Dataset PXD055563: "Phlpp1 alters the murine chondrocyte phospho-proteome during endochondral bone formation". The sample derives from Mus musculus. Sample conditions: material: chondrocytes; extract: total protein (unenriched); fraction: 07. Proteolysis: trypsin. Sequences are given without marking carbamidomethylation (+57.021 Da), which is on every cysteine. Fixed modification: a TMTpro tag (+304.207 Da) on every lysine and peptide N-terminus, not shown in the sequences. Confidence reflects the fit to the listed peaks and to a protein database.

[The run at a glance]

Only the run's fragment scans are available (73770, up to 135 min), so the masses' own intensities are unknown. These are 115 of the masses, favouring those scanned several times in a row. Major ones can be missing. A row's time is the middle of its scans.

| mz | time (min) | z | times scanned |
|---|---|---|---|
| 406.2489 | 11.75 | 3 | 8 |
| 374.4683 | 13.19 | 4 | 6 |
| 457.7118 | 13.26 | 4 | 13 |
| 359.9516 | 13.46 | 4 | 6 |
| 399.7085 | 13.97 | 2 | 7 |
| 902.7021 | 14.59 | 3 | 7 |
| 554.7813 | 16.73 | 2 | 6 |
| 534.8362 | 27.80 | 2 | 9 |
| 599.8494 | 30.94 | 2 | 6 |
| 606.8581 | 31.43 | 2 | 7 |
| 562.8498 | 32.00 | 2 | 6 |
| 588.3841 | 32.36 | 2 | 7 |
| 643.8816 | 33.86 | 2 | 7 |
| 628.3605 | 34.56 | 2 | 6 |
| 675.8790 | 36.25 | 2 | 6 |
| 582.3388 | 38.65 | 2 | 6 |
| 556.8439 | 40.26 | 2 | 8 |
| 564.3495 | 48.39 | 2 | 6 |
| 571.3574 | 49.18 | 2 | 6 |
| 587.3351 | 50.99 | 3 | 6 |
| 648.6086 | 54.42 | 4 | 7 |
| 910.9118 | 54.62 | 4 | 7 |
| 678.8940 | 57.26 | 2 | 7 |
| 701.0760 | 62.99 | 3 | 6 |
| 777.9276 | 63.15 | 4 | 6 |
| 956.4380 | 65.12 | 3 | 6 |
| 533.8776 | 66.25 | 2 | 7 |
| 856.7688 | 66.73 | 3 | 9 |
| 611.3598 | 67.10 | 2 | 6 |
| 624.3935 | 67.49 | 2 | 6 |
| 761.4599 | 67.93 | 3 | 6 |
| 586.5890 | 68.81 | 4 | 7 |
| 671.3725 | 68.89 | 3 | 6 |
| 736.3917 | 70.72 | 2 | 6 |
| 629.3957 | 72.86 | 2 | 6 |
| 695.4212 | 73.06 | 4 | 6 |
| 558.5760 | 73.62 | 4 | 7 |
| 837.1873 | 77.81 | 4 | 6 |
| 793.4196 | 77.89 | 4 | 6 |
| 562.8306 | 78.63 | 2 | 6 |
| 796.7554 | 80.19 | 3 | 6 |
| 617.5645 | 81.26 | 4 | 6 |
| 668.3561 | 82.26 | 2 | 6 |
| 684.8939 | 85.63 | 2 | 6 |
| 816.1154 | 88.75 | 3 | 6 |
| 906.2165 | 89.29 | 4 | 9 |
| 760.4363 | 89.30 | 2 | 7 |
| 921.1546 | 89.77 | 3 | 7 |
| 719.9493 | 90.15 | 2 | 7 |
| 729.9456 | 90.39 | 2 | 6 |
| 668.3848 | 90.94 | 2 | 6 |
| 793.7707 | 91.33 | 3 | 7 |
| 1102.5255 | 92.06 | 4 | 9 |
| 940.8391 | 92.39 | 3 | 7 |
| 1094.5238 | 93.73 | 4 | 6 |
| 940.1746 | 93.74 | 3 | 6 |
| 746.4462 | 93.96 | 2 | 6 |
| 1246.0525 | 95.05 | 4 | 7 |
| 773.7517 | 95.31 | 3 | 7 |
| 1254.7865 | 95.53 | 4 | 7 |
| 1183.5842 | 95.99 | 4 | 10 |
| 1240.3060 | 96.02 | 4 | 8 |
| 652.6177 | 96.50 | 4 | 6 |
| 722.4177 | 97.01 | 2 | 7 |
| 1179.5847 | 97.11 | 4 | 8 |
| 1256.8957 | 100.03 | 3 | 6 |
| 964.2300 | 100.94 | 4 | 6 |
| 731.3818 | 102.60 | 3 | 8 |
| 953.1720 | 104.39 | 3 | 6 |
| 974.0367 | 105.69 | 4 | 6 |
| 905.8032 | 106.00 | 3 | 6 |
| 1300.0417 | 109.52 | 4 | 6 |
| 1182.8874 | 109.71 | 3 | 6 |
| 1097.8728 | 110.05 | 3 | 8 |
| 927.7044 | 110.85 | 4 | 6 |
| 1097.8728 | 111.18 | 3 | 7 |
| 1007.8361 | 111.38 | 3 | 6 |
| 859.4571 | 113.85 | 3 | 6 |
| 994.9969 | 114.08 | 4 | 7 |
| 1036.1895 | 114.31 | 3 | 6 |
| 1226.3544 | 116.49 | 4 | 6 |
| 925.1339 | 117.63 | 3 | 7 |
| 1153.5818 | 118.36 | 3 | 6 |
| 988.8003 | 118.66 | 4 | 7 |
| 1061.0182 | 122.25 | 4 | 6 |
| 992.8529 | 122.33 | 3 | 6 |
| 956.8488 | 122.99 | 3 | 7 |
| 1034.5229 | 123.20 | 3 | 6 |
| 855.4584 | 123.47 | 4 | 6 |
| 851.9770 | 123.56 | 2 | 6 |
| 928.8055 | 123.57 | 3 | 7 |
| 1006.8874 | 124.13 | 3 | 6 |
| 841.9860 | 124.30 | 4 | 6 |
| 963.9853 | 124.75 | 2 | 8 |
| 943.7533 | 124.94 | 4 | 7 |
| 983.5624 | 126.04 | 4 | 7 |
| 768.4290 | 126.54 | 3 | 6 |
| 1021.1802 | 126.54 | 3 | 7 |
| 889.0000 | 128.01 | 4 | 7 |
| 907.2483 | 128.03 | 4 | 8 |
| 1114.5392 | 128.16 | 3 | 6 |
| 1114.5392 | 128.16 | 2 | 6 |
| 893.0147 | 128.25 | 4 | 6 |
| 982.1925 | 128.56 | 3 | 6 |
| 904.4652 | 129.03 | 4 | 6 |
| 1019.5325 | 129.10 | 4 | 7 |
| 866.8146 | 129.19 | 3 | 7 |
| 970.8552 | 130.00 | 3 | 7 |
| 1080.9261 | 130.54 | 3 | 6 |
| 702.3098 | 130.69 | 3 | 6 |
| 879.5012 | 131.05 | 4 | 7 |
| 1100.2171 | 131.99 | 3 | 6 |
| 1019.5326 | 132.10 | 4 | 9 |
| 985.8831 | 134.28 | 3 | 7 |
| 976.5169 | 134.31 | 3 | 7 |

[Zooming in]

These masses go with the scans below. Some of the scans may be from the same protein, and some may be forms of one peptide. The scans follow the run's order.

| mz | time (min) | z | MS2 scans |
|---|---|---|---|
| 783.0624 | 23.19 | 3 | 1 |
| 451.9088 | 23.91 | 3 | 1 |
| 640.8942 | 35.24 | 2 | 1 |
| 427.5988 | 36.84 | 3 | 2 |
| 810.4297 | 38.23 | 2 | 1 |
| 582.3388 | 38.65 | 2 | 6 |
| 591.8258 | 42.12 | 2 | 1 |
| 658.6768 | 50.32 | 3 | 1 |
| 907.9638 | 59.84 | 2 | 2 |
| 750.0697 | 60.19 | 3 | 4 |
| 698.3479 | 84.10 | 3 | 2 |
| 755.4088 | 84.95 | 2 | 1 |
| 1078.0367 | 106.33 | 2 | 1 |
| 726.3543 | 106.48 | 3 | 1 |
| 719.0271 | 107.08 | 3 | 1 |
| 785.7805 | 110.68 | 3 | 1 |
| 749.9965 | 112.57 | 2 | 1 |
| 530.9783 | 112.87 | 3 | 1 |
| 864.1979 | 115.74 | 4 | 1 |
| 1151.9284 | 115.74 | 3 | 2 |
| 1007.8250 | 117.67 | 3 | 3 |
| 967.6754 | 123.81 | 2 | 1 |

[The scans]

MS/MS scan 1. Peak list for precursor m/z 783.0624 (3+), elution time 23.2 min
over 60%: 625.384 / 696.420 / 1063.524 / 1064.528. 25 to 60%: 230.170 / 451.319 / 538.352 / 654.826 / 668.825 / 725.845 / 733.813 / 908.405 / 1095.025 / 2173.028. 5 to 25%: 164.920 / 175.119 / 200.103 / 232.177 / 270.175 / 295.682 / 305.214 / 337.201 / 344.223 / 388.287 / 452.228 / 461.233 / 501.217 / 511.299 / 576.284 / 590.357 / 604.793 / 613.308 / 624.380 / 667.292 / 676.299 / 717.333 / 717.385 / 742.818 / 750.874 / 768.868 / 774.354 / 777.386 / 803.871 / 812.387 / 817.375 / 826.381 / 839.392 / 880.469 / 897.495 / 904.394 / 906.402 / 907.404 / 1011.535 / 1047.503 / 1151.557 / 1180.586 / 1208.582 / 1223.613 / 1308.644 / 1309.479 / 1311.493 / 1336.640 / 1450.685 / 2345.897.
Annotated peaks: 295.682 is b_2(2+), 305.214 is intact tag, 451.319 is y_1, 538.352 is y_2, 576.284 is b_9(2+), 590.357 is b_2, 604.793 is b_10(2+), 625.384 is y_3, 668.825 is b_11(2+), 696.420 is y_4, 717.333 is b_12-17(2+), 717.385 is b_4-17, 725.845 is b_12(2+), 774.354 is b_13-17(2+), 777.386 is precursor-17(3+), 817.375 is b_14-18(2+), 826.381 is b_14(2+), 880.469 is y_6-17, 897.495 is y_6, 1011.535 is y_7, 1047.503 is b_8-17, 1064.528 is b_8, 1151.557 is b_9, 1180.586 is a_10, 1208.582 is b_10, 1308.644 is a_11, 1336.640 is b_11, 1450.685 is b_12
First choice: REGSAGSDSGQNNSASSK [99%]
Source protein: Intraflagellar transport protein 88 homolog (Ift88, Q61371)

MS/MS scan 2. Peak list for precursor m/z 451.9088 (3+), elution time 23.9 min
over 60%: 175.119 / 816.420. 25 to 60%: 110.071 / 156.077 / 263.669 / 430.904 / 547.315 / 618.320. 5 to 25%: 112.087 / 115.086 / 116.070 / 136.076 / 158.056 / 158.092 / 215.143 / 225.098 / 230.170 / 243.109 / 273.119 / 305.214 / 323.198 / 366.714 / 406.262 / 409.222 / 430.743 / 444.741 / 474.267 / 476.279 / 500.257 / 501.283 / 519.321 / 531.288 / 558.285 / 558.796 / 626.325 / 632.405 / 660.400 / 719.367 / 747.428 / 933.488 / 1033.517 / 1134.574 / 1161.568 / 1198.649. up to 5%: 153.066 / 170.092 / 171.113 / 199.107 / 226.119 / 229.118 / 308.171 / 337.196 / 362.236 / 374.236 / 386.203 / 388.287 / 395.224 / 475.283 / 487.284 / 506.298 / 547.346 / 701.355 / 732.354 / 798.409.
Annotated peaks: nothing assigned
First choice: no reliable match

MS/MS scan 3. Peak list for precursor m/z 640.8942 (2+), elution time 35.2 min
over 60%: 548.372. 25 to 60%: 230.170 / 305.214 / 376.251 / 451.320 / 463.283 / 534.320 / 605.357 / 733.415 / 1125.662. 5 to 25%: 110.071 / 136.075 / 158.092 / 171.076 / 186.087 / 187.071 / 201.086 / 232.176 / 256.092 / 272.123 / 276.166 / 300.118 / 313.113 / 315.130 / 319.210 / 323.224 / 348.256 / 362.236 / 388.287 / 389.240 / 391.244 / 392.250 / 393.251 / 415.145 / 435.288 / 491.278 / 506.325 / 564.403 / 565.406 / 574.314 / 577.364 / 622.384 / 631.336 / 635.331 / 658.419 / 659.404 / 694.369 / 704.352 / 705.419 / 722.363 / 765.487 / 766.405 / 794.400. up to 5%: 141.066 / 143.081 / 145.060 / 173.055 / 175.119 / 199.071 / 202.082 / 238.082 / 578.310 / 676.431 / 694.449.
Annotated peaks: 143.081 is internal AA, 305.214 is intact tag, 348.256 is a_1, 376.251 is b_1, 435.288 is a_2, 451.320 is y_1, 463.283 is b_2, 506.325 is a_3, 534.320 is b_3, 548.372 is y_2, 577.364 is a_4, 605.357 is b_4, 658.419 is y_3-18, 659.404 is y_3-17, 676.431 is y_3, 705.419 is a_5, 733.415 is b_5
First choice: ASAAQPK [99%]
Source protein: Nucleolar MIF4G domain-containing protein 1 (Nom1, Q3UFM5)

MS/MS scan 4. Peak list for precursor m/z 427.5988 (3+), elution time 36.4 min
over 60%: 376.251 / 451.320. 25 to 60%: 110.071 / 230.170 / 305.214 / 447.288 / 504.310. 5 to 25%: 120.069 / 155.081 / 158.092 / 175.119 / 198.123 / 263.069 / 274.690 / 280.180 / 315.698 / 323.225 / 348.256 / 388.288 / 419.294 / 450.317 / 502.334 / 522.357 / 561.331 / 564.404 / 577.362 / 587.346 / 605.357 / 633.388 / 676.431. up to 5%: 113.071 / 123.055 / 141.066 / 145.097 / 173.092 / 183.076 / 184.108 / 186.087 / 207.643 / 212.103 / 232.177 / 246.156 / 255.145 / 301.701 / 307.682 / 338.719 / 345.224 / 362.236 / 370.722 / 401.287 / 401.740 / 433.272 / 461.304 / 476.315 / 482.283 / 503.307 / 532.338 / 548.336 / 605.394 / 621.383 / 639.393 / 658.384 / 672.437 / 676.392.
Same neutral mass as scan 3, in a different charge state. Recurring here: that scan's b_1, b_4, y_1 and y_3.
Annotated peaks: 274.690 is y_2(2+), 305.214 is intact tag, 338.719 is y_3(2+), 348.256 is a_1, 376.251 is b_1, 451.320 is y_1, 577.362 is a_4, 587.346 is b_4-18, 605.357 is b_4, 676.431 is y_3
First choice: ASAAQPK [60%]; or AASAQPK [10%]; or AAQSAPK [5%]; or something unlisted [25%]
Source protein: Nucleolar MIF4G domain-containing protein 1 (Nom1, Q3UFM5), if the peptide is right

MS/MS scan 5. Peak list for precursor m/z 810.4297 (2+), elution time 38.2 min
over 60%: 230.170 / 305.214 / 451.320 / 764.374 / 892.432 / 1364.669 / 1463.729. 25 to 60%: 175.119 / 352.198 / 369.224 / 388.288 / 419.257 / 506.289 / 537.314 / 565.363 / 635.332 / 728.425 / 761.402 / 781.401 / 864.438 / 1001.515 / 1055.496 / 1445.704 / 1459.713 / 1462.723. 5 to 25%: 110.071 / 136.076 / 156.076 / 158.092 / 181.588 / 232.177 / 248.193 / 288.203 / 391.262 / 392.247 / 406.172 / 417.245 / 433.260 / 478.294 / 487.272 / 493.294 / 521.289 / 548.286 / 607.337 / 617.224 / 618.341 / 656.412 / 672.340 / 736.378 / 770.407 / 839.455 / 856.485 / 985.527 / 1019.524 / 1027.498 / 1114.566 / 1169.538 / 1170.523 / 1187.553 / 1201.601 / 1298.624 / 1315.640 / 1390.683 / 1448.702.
Annotated peaks: 136.076 is immonium Y, 305.214 is intact tag, 391.262 is a_1, 406.172 is internal QYN, 419.257 is b_1, 451.320 is y_1, 478.294 is a_2, 506.289 is b_2, 565.363 is y_2, 607.337 is a_3, 635.332 is b_3, 728.425 is y_3, 736.378 is a_4, 764.374 is b_4, 839.455 is y_4-17, 856.485 is y_4, 864.438 is a_5, 892.432 is b_5, 985.527 is y_5, 1027.498 is a_6, 1055.496 is b_6, 1114.566 is y_6, 1169.538 is b_7, 1201.601 is y_7
First choice: NSEEQYNK [99%]
Source protein: Exosome RNA helicase MTR4 (Mtrex, Q9CZU3)

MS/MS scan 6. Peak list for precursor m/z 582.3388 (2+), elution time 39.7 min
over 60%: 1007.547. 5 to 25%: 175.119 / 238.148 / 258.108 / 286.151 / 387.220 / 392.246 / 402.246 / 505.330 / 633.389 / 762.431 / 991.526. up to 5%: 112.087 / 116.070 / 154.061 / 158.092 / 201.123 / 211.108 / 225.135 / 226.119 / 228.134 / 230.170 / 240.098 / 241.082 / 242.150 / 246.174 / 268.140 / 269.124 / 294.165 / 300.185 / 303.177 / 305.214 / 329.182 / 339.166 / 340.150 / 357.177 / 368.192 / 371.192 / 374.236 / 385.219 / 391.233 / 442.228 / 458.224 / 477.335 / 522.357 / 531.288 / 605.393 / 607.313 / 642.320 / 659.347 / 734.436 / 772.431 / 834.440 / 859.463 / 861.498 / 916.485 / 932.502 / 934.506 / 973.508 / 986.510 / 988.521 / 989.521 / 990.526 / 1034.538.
Annotated peaks: 112.087 is immonium R-17, 158.092 is y_1-17, 175.119 is y_1, 286.151 is y_2-17, 303.177 is y_2, 305.214 is intact tag, 339.166 is internal QEV-18, 357.177 is internal QEV, 371.192 is internal IQE, 385.219 is y_3-17, 392.246 is b_1, 402.246 is y_3, 477.335 is a_2, 505.330 is b_2, 531.288 is y_4, 605.393 is a_3, 633.389 is b_3, 642.320 is y_5-17, 659.347 is y_5, 734.436 is a_4, 762.431 is b_4, 772.431 is y_6, 861.498 is b_5
First choice: SIQEVQR [99%]
Source protein: Exosome RNA helicase MTR4 (Mtrex, Q9CZU3)

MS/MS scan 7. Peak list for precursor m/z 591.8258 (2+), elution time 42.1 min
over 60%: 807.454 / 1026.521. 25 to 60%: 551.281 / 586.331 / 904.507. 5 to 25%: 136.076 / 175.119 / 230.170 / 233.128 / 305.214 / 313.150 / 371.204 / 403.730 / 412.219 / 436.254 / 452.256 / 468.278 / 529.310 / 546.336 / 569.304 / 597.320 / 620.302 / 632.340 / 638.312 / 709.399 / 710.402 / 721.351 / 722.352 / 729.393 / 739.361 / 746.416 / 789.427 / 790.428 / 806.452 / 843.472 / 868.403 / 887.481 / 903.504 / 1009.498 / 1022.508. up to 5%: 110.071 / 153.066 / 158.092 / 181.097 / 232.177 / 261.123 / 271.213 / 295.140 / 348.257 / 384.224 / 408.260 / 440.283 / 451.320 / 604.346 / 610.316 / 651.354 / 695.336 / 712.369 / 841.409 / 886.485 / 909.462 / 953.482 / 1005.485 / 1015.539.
Annotated peaks: 136.076 is immonium Y, 158.092 is y_1-17, 175.119 is y_1, 305.214 is intact tag, 371.204 is y_3-17, 440.283 is a_1, 468.278 is b_1, 569.304 is y_5-17, 586.331 is y_5, 597.320 is b_2, 909.462 is b_5
First choice: YEPTNVR [85%]; or something unlisted [15%]
Source protein: General transcription factor IIIC, polypeptide 3 (Gtf3c3, Q3TMP1)

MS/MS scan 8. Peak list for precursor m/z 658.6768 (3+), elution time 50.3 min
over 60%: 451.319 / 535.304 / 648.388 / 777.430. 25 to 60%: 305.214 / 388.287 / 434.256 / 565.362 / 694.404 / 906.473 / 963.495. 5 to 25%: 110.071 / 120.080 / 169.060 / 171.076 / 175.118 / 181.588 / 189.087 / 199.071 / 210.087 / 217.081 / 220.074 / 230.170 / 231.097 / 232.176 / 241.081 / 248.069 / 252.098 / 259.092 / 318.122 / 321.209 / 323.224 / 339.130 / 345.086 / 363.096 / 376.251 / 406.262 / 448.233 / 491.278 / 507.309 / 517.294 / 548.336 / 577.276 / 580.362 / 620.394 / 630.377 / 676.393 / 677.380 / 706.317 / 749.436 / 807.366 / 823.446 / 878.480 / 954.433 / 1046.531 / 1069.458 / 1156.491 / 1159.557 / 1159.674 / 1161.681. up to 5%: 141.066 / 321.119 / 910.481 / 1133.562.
Annotated peaks: 171.076 is internal TS-18, 189.087 is internal TS, 199.071 is internal SE-18, 217.081 is internal SE, 231.097 is internal EE-28, 241.081 is internal EE-18, 259.092 is internal EE, 305.214 is intact tag, 406.262 is a_1, 434.256 is b_1, 451.319 is y_1, 507.309 is a_2, 517.294 is b_2-18, 535.304 is b_2, 548.336 is y_2-17, 565.362 is y_2, 620.394 is a_3, 630.377 is b_3-18, 648.388 is b_3, 676.393 is y_3-18, 677.380 is y_3-17, 694.404 is y_3, 749.436 is a_4, 777.430 is b_4, 823.446 is y_4, 878.480 is a_5, 906.473 is b_5, 910.481 is y_5, 963.495 is b_6, 1046.531 is b_7-18, 1133.562 is b_8-18
First choice: ETLEEGTSEENK [99%]
Source protein: General transcription factor IIIC, polypeptide 3 (Gtf3c3, Q3TMP1)

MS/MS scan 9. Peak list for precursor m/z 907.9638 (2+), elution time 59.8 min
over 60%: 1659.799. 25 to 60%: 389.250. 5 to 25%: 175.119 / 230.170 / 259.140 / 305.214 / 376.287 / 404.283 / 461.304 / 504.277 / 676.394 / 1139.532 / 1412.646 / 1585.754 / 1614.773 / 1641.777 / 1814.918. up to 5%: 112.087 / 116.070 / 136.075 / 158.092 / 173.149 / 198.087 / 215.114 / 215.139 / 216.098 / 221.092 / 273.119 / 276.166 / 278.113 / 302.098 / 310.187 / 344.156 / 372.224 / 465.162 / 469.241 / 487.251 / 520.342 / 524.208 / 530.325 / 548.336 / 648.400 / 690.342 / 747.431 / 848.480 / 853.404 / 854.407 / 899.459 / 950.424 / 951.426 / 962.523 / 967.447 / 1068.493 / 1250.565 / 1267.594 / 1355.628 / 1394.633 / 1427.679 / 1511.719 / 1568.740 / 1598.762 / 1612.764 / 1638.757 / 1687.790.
Annotated peaks: 112.087 is immonium R-17, 136.075 is immonium Y, 158.092 is y_1-17, 175.119 is y_1, 198.087 is internal SQ-18, 215.139 is internal LT, 216.098 is internal SQ, 221.092 is internal YG, 259.140 is y_2-17, 273.119 is internal GSQ, 276.166 is y_2, 278.113 is internal NY, 302.098 is internal GED, 305.214 is intact tag, 344.156 is internal GSQA, 372.224 is y_3-17, 376.287 is a_1, 389.250 is y_3, 404.283 is b_1, 461.304 is b_2, 465.162 is internal YGED, 487.251 is y_4-17, 504.277 is y_4, 520.342 is a_3, 530.325 is b_3-18, 548.336 is b_3, 648.400 is a_4, 676.394 is b_4, 690.342 is y_6, 747.431 is b_5, 848.480 is b_6, 853.404 is y_7, 899.459 is precursor-17(2+), 950.424 is y_8-17, 951.426 is y_8-17 iso1, 962.523 is b_7, 967.447 is y_8, 1068.493 is y_9, 1139.532 is y_10, 1250.565 is y_11-17, 1267.594 is y_11, 1814.918 is precursor
First choice: VGSQATNYGEDLTR [99%]
Source protein: Reticulocalbin-3 (Rcn3, Q8BH97)

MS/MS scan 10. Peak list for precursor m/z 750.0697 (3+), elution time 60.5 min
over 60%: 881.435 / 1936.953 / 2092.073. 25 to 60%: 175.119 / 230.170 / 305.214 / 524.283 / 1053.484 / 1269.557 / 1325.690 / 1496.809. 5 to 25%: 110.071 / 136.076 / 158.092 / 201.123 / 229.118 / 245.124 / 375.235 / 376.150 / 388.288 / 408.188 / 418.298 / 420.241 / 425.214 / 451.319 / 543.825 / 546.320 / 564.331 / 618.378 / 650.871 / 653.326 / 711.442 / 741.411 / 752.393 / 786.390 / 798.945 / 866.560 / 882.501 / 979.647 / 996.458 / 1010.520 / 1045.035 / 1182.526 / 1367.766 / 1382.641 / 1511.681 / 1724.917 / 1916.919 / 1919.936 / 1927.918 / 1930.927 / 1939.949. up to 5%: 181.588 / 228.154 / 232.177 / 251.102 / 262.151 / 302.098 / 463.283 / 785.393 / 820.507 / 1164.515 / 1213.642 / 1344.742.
Annotated peaks: 136.076 is immonium Y, 158.092 is y_1-17, 175.119 is y_1, 201.123 is internal IS, 229.118 is internal EV, 245.124 is y_2-17, 251.102 is internal YS, 262.151 is y_2, 302.098 is internal EGD, 305.214 is intact tag, 408.188 is y_3-17, 425.214 is y_3, 524.283 is y_4, 653.326 is y_5, 752.393 is y_6, 866.560 is b_2, 881.435 is y_7, 979.647 is b_3, 996.458 is y_8, 1053.484 is y_9, 1164.515 is y_10-18, 1182.526 is y_10, 1269.557 is y_11, 1367.766 is b_7, 1382.641 is y_12, 1496.809 is b_8, 1511.681 is y_13, 1724.917 is b_10
First choice: KEISEGDEVEVYSR [99%]
Source protein: RNA-binding protein FXR1 (Fxr1, Q61584)

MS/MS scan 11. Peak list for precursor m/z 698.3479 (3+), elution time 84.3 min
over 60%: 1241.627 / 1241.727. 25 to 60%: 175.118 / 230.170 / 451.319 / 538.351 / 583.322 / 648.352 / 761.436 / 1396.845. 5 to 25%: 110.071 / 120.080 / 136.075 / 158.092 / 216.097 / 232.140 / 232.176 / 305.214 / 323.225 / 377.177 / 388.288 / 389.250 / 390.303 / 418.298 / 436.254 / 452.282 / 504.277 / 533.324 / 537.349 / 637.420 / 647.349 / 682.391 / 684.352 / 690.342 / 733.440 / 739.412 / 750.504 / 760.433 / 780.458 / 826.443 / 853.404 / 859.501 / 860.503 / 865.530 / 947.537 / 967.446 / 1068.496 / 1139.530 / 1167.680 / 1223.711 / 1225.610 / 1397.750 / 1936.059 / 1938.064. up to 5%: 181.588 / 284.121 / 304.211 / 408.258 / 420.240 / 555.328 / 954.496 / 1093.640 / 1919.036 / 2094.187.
Compared with scan 9, this peptide measures about 278.11 Da heavier. The peaks in common include that scan's y_1, y_3, y_4, y_6, y_7, y_8, y_9 and y_10. Shifted by that mass: that scan's b_1 to 682.391 (b_3 here), b_2 to 739.412 (b_4 here), b_3 to 826.443 (b_5 here), b_4 to 954.496 (b_6 here).
Annotated peaks: 120.080 is immonium F, 136.075 is immonium Y, 158.092 is y_1-17, 175.118 is y_1, 305.214 is intact tag, 389.250 is y_3, 408.258 is a_1, 436.254 is b_1, 504.277 is y_4, 555.328 is a_2, 583.322 is b_2, 682.391 is b_3, 690.342 is y_6, 739.412 is b_4, 826.443 is b_5, 853.404 is y_7, 954.496 is b_6, 967.446 is y_8, 1068.496 is y_9, 1139.530 is y_10
First choice: MFVGSQATNYGEDLTR [99%]
Source protein: Reticulocalbin-3 (Rcn3, Q8BH97)

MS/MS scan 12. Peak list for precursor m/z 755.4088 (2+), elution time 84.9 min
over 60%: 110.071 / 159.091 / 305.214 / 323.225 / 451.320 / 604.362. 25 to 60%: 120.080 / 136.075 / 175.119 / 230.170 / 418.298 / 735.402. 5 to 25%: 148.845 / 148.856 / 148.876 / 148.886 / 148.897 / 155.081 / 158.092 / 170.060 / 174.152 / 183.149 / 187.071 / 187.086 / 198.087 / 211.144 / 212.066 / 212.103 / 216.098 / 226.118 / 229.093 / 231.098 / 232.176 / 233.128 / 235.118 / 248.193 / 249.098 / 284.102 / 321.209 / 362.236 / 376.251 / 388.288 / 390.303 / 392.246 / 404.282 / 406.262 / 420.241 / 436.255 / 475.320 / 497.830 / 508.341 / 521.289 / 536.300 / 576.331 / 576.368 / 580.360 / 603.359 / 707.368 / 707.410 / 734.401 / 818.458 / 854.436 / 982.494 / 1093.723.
Annotated peaks: nothing assigned
First choice: no confident match

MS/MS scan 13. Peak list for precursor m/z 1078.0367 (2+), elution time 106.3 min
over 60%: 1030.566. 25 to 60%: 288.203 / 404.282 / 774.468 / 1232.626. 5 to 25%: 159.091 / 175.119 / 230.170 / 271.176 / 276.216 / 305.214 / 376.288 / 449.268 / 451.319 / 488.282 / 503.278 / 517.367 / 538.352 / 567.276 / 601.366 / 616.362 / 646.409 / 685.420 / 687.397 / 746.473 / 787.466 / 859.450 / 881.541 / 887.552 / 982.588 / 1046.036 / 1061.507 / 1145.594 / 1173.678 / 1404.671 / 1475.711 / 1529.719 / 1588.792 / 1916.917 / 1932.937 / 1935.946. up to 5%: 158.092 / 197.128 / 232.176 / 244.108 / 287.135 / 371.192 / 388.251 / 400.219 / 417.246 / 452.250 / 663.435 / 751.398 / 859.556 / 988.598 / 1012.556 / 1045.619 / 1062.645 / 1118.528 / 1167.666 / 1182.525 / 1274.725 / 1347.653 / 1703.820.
Annotated peaks: 158.092 is y_1-17, 159.091 is immonium W, 175.119 is y_1, 244.108 is internal GW, 271.176 is y_2-17, 288.203 is y_2, 305.214 is intact tag, 400.219 is y_3-17, 417.246 is y_3, 452.250 is b_1, 488.282 is y_4, 503.278 is b_2-64, 567.276 is b_2, 601.366 is y_5, 616.362 is b_3-64, 687.397 is b_4-64, 751.398 is b_4, 787.466 is y_7, 859.450 is b_6-64, 1012.556 is y_9-18, 1030.566 is y_9, 1046.036 is precursor-64(2+), 1061.507 is b_8-64, 1118.528 is b_9-64, 1145.594 is y_10, 1182.525 is b_9, 1232.626 is y_11, 1347.653 is y_12, 1404.671 is y_13, 1475.711 is y_14, 1588.792 is y_15, 1703.820 is y_16
First choice: M[Oxidation]DLAGDSDGWVSLAELR [99%]
Source protein: Reticulocalbin-3 (Rcn3, Q8BH97)

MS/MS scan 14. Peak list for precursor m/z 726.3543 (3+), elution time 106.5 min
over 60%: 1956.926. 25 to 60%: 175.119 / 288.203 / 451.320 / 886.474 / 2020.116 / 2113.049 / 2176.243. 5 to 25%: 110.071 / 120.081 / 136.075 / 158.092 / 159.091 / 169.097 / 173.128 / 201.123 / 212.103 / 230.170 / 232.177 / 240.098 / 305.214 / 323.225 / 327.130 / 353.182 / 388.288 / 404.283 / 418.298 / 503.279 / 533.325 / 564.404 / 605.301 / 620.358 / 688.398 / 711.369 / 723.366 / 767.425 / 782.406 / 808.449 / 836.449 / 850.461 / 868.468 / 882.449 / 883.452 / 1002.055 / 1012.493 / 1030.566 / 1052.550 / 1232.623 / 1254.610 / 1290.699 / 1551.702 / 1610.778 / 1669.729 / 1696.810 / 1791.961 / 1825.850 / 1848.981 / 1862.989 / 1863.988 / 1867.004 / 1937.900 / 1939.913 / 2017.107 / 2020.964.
Annotated peaks: 158.092 is y_1-17, 159.091 is immonium W, 175.119 is y_1, 288.203 is y_2, 305.214 is intact tag, 503.279 is b_2-64, 688.398 is y_6, 1030.566 is y_9, 1254.610 is y_11, 1610.778 is y_15, 1696.810 is b_14-64, 1825.850 is b_15-64
First choice: M[Oxidation]DLAGDSDGWVSLAELR with a sodium ion in place of a proton (+21.982 Da); the site is not settled [40%]; or something unlisted [60%]
Source protein: Reticulocalbin-3 (Rcn3, Q8BH97), if the peptide is right

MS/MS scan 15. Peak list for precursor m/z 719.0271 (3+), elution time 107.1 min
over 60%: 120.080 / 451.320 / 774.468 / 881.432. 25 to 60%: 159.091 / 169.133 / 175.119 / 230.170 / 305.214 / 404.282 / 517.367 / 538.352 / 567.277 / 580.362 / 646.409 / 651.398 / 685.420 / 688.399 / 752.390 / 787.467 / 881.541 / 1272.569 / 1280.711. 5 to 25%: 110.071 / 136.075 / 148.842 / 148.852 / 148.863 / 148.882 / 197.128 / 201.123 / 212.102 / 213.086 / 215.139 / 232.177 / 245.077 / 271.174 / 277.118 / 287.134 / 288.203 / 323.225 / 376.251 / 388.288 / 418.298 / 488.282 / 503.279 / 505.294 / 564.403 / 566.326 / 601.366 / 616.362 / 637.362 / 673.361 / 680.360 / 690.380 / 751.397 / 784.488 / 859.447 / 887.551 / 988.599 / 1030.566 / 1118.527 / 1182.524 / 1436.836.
The same neutral mass as scan 13, in a different charge state. Shared peaks include that scan's b_4, b_9, y_1, y_2, y_4, y_5, y_7 and y_9.
Annotated peaks: 159.091 is immonium W, 175.119 is y_1, 271.174 is y_2-17, 288.203 is y_2, 305.214 is intact tag, 488.282 is y_4, 503.279 is b_2-64, 567.277 is b_2, 601.366 is y_5, 616.362 is b_3-64, 680.360 is b_3, 688.399 is y_6, 751.397 is b_4, 787.467 is y_7, 859.447 is b_6-64, 1030.566 is y_9, 1118.527 is b_9-64, 1182.524 is b_9
First choice: M[Oxidation]DLAGDSDGWVSLAELR [99%]
Source protein: Reticulocalbin-3 (Rcn3, Q8BH97)
Another precursor seems to contribute: VLEQLTGQTPVFSK [z=3] - 451.320 is y_1, 517.367 is b_2, 538.352 is y_2, 646.409 is b_3, 685.420 is y_3, 774.468 is b_4, 784.488 is y_4, 881.541 is y_5, 887.551 is b_5, 988.599 is b_6

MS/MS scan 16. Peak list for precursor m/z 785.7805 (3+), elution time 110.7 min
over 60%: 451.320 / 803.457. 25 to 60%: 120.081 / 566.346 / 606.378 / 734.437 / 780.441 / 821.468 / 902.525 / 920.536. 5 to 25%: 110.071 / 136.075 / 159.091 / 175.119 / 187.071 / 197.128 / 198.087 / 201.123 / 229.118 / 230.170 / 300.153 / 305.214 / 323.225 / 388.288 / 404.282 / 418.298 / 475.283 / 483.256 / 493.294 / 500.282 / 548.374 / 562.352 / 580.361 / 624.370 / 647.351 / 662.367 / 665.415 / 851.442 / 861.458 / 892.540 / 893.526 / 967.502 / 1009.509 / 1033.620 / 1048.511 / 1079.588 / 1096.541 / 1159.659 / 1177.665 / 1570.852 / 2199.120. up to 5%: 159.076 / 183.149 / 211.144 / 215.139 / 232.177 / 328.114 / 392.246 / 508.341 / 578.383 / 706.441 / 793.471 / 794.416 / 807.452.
Annotated peaks: 159.076 is internal GE-28, 187.071 is internal GE, 197.128 is internal TL-18, 201.123 is internal IS, 215.139 is internal TL, 229.118 is internal LD, 300.153 is internal GEL, 305.214 is intact tag, 392.246 is b_1, 451.320 is y_1, 475.283 is b_2-18, 493.294 is b_2, 566.346 is y_2, 578.383 is a_3, 606.378 is b_3, 665.415 is y_3, 706.441 is a_4, 734.437 is b_4, 780.441 is y_4, 793.471 is a_5, 803.457 is b_5-18, 821.468 is b_5, 892.540 is a_6, 893.526 is y_5, 902.525 is b_6-18, 920.536 is b_6, 1033.620 is b_7, 1079.588 is y_7, 1159.659 is b_9-18, 1177.665 is b_9
First choice: STLQSVISGVGELDVDK [99%]
Source protein: Centrosomal protein of 41 kDa (Cep41, Q99NF3)

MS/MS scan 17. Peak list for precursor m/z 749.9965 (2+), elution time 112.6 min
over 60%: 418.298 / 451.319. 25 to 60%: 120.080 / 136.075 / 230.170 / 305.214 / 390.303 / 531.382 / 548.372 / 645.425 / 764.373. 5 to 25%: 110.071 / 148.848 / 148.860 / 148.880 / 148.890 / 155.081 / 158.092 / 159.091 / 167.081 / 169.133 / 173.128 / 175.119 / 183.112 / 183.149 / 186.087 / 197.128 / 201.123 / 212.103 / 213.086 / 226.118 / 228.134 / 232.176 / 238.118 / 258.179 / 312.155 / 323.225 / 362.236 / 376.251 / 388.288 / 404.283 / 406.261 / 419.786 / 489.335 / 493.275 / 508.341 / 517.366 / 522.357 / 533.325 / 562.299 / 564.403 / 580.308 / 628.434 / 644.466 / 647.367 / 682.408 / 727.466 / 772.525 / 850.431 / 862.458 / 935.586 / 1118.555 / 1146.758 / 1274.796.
Annotated peaks: 136.075 is immonium Y, 305.214 is intact tag, 390.303 is a_1, 418.298 is b_1, 451.319 is y_1, 531.382 is b_2, 564.403 is y_2, 644.466 is b_3, 727.466 is y_3, 772.525 is b_4, 935.586 is b_5
First choice: LLLQYLK [65%]; or ILLQYLK [35%]
The sequence fits with Ile and with Leu.
Source protein: Integrator complex subunit 7 (Ints7, Q7TQK1) (or a close relative)

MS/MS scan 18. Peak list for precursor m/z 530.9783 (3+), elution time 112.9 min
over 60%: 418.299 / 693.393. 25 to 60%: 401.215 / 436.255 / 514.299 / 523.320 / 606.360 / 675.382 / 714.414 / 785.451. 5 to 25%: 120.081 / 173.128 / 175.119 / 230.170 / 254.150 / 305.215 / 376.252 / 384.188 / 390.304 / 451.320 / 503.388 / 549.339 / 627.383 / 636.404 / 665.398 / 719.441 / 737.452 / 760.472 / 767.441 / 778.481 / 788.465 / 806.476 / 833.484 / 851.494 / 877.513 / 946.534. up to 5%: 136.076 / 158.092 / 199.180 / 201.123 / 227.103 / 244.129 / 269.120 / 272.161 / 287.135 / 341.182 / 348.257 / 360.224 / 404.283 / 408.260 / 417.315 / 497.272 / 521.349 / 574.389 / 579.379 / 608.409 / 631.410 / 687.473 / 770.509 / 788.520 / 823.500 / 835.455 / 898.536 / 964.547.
Annotated peaks: 158.092 is y_1-17, 173.128 is internal SL-28, 175.119 is y_1, 201.123 is internal SL, 227.103 is internal PE, 254.150 is internal SLA-18, 272.161 is internal SLA, 287.135 is y_2-17, 305.215 is intact tag, 384.188 is y_3-17, 401.215 is y_3, 408.260 is a_1, 436.255 is b_1, 497.272 is y_4-17, 514.299 is y_4, 521.349 is a_2, 549.339 is b_2, 606.360 is b_3, 627.383 is y_5, 665.398 is a_4, 675.382 is b_4-18, 693.393 is b_4, 714.414 is y_6, 767.441 is y_7-18, 778.481 is a_5, 785.451 is y_7, 788.465 is b_5-18, 806.476 is b_5, 877.513 is b_6, 898.536 is y_8, 946.534 is b_7-18, 964.547 is b_7
First choice: MLGSLASIIPER [99%]
Source protein: Integrator complex subunit 7 (Ints7, Q7TQK1)

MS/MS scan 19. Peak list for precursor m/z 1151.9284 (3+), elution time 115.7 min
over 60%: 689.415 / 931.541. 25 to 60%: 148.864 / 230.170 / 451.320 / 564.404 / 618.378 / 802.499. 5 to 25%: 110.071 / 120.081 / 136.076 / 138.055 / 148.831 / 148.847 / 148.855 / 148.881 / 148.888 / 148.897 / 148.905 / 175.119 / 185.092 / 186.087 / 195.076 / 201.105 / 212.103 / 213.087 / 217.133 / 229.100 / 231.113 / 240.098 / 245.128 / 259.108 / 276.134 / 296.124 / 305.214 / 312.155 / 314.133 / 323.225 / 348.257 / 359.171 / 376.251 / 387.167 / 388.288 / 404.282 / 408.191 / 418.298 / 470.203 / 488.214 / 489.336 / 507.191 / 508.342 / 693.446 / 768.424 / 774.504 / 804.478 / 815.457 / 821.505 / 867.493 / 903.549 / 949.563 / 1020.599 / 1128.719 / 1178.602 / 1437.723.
Annotated peaks: 136.076 is immonium Y, 185.092 is internal DP-28, 186.087 is internal AN, 201.105 is internal PM-28, 213.087 is internal DP, 229.100 is internal PM, 296.124 is internal PDT-18, 305.214 is intact tag, 314.133 is internal PDT, 348.257 is a_1, 376.251 is b_1, 451.320 is y_1, 489.336 is b_2, 507.191 is internal PMYD, 564.404 is y_2, 618.378 is b_3, 689.415 is b_4, 693.446 is y_3, 774.504 is a_5, 802.499 is b_5, 804.478 is y_4-17, 821.505 is y_4, 903.549 is a_6, 931.541 is b_6, 949.563 is y_5, 1020.599 is y_6, 1437.723 is b_10
First choice: ALEALEPMYDPDTLAQDANAAQQELK [99%]
Source protein: General transcription factor IIIC, polypeptide 3 (Gtf3c3, Q3TMP1)

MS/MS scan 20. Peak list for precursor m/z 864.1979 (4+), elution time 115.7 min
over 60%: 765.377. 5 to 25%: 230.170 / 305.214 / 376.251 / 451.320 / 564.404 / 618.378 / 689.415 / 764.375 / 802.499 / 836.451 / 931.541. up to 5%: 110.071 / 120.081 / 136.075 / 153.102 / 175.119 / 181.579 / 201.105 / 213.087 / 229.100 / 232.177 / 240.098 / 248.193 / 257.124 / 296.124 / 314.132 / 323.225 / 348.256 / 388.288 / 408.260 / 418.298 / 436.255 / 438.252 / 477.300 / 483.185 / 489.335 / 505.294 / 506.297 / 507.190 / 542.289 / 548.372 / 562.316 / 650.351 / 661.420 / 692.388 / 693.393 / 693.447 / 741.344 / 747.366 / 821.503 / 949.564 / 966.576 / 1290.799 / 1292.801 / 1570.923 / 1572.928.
The same neutral mass as scan 19, in a different charge state and at about the same time. Shared peaks include scan 19's b_4, b_5, b_6, y_1, y_2, y_3, y_4 and y_5.
Annotated peaks: 136.075 is immonium Y, 257.124 is internal ANA, 296.124 is internal PDT-18, 305.214 is intact tag, 314.132 is internal PDT, 348.256 is a_1, 376.251 is b_1, 451.320 is y_1, 489.335 is b_2, 507.190 is internal PMYD, 564.404 is y_2, 618.378 is b_3, 661.420 is a_4, 689.415 is b_4, 693.447 is y_3, 802.499 is b_5, 821.503 is y_4, 931.541 is b_6, 949.564 is y_5
First choice: ALEALEPMYDPDTLAQDANAAQQELK [90%]
Source protein: General transcription factor IIIC, polypeptide 3 (Gtf3c3, Q3TMP1)

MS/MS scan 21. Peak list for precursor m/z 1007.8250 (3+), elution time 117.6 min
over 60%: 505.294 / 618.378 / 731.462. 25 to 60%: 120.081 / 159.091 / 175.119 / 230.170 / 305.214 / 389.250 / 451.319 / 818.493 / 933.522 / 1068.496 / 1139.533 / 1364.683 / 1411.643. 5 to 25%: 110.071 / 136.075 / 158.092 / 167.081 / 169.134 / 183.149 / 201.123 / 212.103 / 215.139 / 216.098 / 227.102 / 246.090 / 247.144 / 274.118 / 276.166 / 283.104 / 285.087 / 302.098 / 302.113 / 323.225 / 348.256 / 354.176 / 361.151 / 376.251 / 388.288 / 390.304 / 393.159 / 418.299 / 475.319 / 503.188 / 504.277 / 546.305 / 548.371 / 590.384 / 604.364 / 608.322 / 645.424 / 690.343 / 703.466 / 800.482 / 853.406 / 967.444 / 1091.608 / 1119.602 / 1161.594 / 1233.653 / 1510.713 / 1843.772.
Relative to scan 11, the neutral mass is about 928.43 Da heavier. The peaks in common include that scan's y_1, y_3, y_4, y_6, y_7, y_8, y_9 and y_10. Shifted by that mass: scan 11's b_1 to 1364.683 (b_9 here).
Annotated peaks: 120.081 is immonium F, 136.075 is immonium Y, 158.092 is y_1-17, 159.091 is immonium W, 175.119 is y_1, 201.123 is internal LS, 215.139 is internal LT, 216.098 is internal SQ, 246.090 is internal NM, 247.144 is internal FV, 274.118 is internal N[Deamidated]W-28, 276.166 is y_2, 302.098 is internal GED, 302.113 is internal N[Deamidated]W, 305.214 is intact tag, 348.256 is a_1, 376.251 is b_1, 389.250 is y_3, 393.159 is internal NMF, 503.188 is internal SN[Deamidated]WN, 504.277 is y_4, 505.294 is b_2, 590.384 is a_3, 618.378 is b_3, 690.343 is y_6, 703.466 is a_4, 731.462 is b_4, 800.482 is b_5-18, 818.493 is b_5, 853.406 is y_7, 933.522 is b_6, 967.444 is y_8, 1068.496 is y_9, 1091.608 is a_7, 1119.602 is b_7, 1139.533 is y_10, 1233.653 is b_8, 1364.683 is b_9, 1411.643 is y_13, 1510.713 is y_14
First choice: AEILSN[Deamidated]WNMFVGSQATNYGEDLTR [99%]
Source protein: Reticulocalbin-3 (Rcn3, Q8BH97)

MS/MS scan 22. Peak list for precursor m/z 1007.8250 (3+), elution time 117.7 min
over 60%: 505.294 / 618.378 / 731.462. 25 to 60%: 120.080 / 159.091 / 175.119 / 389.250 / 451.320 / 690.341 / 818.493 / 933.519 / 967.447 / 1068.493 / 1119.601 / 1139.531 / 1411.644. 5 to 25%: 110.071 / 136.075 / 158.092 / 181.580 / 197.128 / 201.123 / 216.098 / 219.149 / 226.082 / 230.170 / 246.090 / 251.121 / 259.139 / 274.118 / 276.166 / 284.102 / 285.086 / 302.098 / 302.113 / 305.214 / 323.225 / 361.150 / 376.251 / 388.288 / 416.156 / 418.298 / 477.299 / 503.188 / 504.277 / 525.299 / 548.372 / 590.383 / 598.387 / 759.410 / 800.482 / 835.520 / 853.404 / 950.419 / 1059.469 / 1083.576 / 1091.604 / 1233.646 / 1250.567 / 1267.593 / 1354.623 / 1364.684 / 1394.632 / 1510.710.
Same precursor as scan 21 and at about the same time. Recurring here: scan 21's y_4, y_6, y_7, y_8, y_9, y_10, y_13 and y_14.
Annotated peaks: 120.080 is immonium F, 136.075 is immonium Y, 158.092 is y_1-17, 159.091 is immonium W, 175.119 is y_1, 201.123 is internal LS, 216.098 is internal SQ, 246.090 is internal NM, 259.139 is y_2-17, 274.118 is internal N[Deamidated]W-28, 276.166 is y_2, 302.098 is internal GED, 302.113 is internal N[Deamidated]W, 305.214 is intact tag, 376.251 is b_1, 389.250 is y_3, 416.156 is internal N[Deamidated]WN, 477.299 is a_2, 503.188 is internal SN[Deamidated]WN, 504.277 is y_4, 505.294 is b_2, 590.383 is a_3, 618.378 is b_3, 690.341 is y_6, 731.462 is b_4, 800.482 is b_5-18, 818.493 is b_5, 853.404 is y_7, 933.519 is b_6, 950.419 is y_8-17, 967.447 is y_8, 1068.493 is y_9, 1091.604 is a_7, 1119.601 is b_7, 1139.531 is y_10, 1233.646 is b_8, 1250.567 is y_11-17, 1267.593 is y_11, 1354.623 is y_12, 1364.684 is b_9, 1411.644 is y_13, 1510.710 is y_14
First choice: AEILSN[Deamidated]WNMFVGSQATNYGEDLTR [99%]
Source protein: Reticulocalbin-3 (Rcn3, Q8BH97)

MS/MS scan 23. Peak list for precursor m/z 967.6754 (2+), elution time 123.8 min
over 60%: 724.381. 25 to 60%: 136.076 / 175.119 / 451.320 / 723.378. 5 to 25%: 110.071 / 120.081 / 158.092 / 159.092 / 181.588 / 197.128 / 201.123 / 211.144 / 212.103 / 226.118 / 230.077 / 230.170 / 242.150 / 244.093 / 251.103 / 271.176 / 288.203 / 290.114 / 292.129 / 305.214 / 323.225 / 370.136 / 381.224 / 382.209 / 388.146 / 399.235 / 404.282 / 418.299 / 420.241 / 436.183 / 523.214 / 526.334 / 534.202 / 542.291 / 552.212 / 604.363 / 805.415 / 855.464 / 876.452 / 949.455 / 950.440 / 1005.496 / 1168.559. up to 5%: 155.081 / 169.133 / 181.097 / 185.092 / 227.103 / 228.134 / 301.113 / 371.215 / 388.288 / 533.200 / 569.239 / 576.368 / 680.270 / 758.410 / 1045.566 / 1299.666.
Annotated peaks: nothing assigned
First choice: no reliable match

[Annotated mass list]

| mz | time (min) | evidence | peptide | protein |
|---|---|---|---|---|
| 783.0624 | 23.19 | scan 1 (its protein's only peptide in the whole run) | REGSAGSDSGQNNSASSK | Ift88 (rests on one peptide) |
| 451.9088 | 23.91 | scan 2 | unknown | - |
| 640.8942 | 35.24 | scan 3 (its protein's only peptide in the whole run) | ASAAQPK | Nom1 (rests on one peptide) |
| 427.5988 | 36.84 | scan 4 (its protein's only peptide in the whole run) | ASAAQPK (uncertain) | Nom1, if the peptide is right (rests on one peptide) |
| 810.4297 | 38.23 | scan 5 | NSEEQYNK | Mtrex |
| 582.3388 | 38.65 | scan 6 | SIQEVQR | Mtrex |
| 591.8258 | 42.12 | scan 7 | YEPTNVR | Gtf3c3 |
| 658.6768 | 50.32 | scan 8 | ETLEEGTSEENK | Gtf3c3 |
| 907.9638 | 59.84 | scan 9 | VGSQATNYGEDLTR | Rcn3 |
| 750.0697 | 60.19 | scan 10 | KEISEGDEVEVYSR | Fxr1 |
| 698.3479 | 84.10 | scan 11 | MFVGSQATNYGEDLTR | Rcn3 |
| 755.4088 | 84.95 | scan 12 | unknown | - |
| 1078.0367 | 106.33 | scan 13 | M[Oxidation]DLAGDSDGWVSLAELR | Rcn3 |
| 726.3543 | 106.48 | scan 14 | M[Oxidation]DLAGDSDGWVSLAELR plus a sodium ion in place of a proton (+21.982 Da), site not determined (only a guess) | Rcn3, if the peptide is right |
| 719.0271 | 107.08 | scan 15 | M[Oxidation]DLAGDSDGWVSLAELR | Rcn3 |
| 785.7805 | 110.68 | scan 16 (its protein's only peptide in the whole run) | STLQSVISGVGELDVDK | Cep41 (rests on one peptide) |
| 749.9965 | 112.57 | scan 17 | LLLQYLK (I or L uncertain) | Ints7 (or a close relative) |
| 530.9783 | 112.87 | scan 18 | MLGSLASIIPER | Ints7 |
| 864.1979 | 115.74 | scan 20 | ALEALEPMYDPDTLAQDANAAQQELK | Gtf3c3 |
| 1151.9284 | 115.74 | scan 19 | ALEALEPMYDPDTLAQDANAAQQELK | Gtf3c3 |
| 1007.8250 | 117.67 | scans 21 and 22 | AEILSN[Deamidated]WNMFVGSQATNYGEDLTR | Rcn3 |
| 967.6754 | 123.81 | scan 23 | unknown | - |

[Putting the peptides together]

- Scans 5 and 6: 2 peptides of Exosome RNA helicase MTR4 (Mtrex, Q9CZU3). These scans cover residues 605-612 and 760-766 of its 1040 residues.
- Scans 7, 8, 19 and 20: 3 peptides of General transcription factor IIIC, polypeptide 3 (Gtf3c3, Q3TMP1). These scans cover residues 242-248, 356-367 and 505-530 of its 882 residues.
- Scans 9, 11, 13, 15, 21 and 22: 4 peptides of Reticulocalbin-3 (Rcn3, Q8BH97). These scans cover residues 87-103 and 300-323 of its 328 residues. Scan 14 may belong here too.
- Scans 17 and 18: 2 peptides of Integrator complex subunit 7 (Ints7, Q7TQK1). These scans cover residues 125-136 and 255-261 of its 966 residues. 1 of the peptides could also come from a close relative.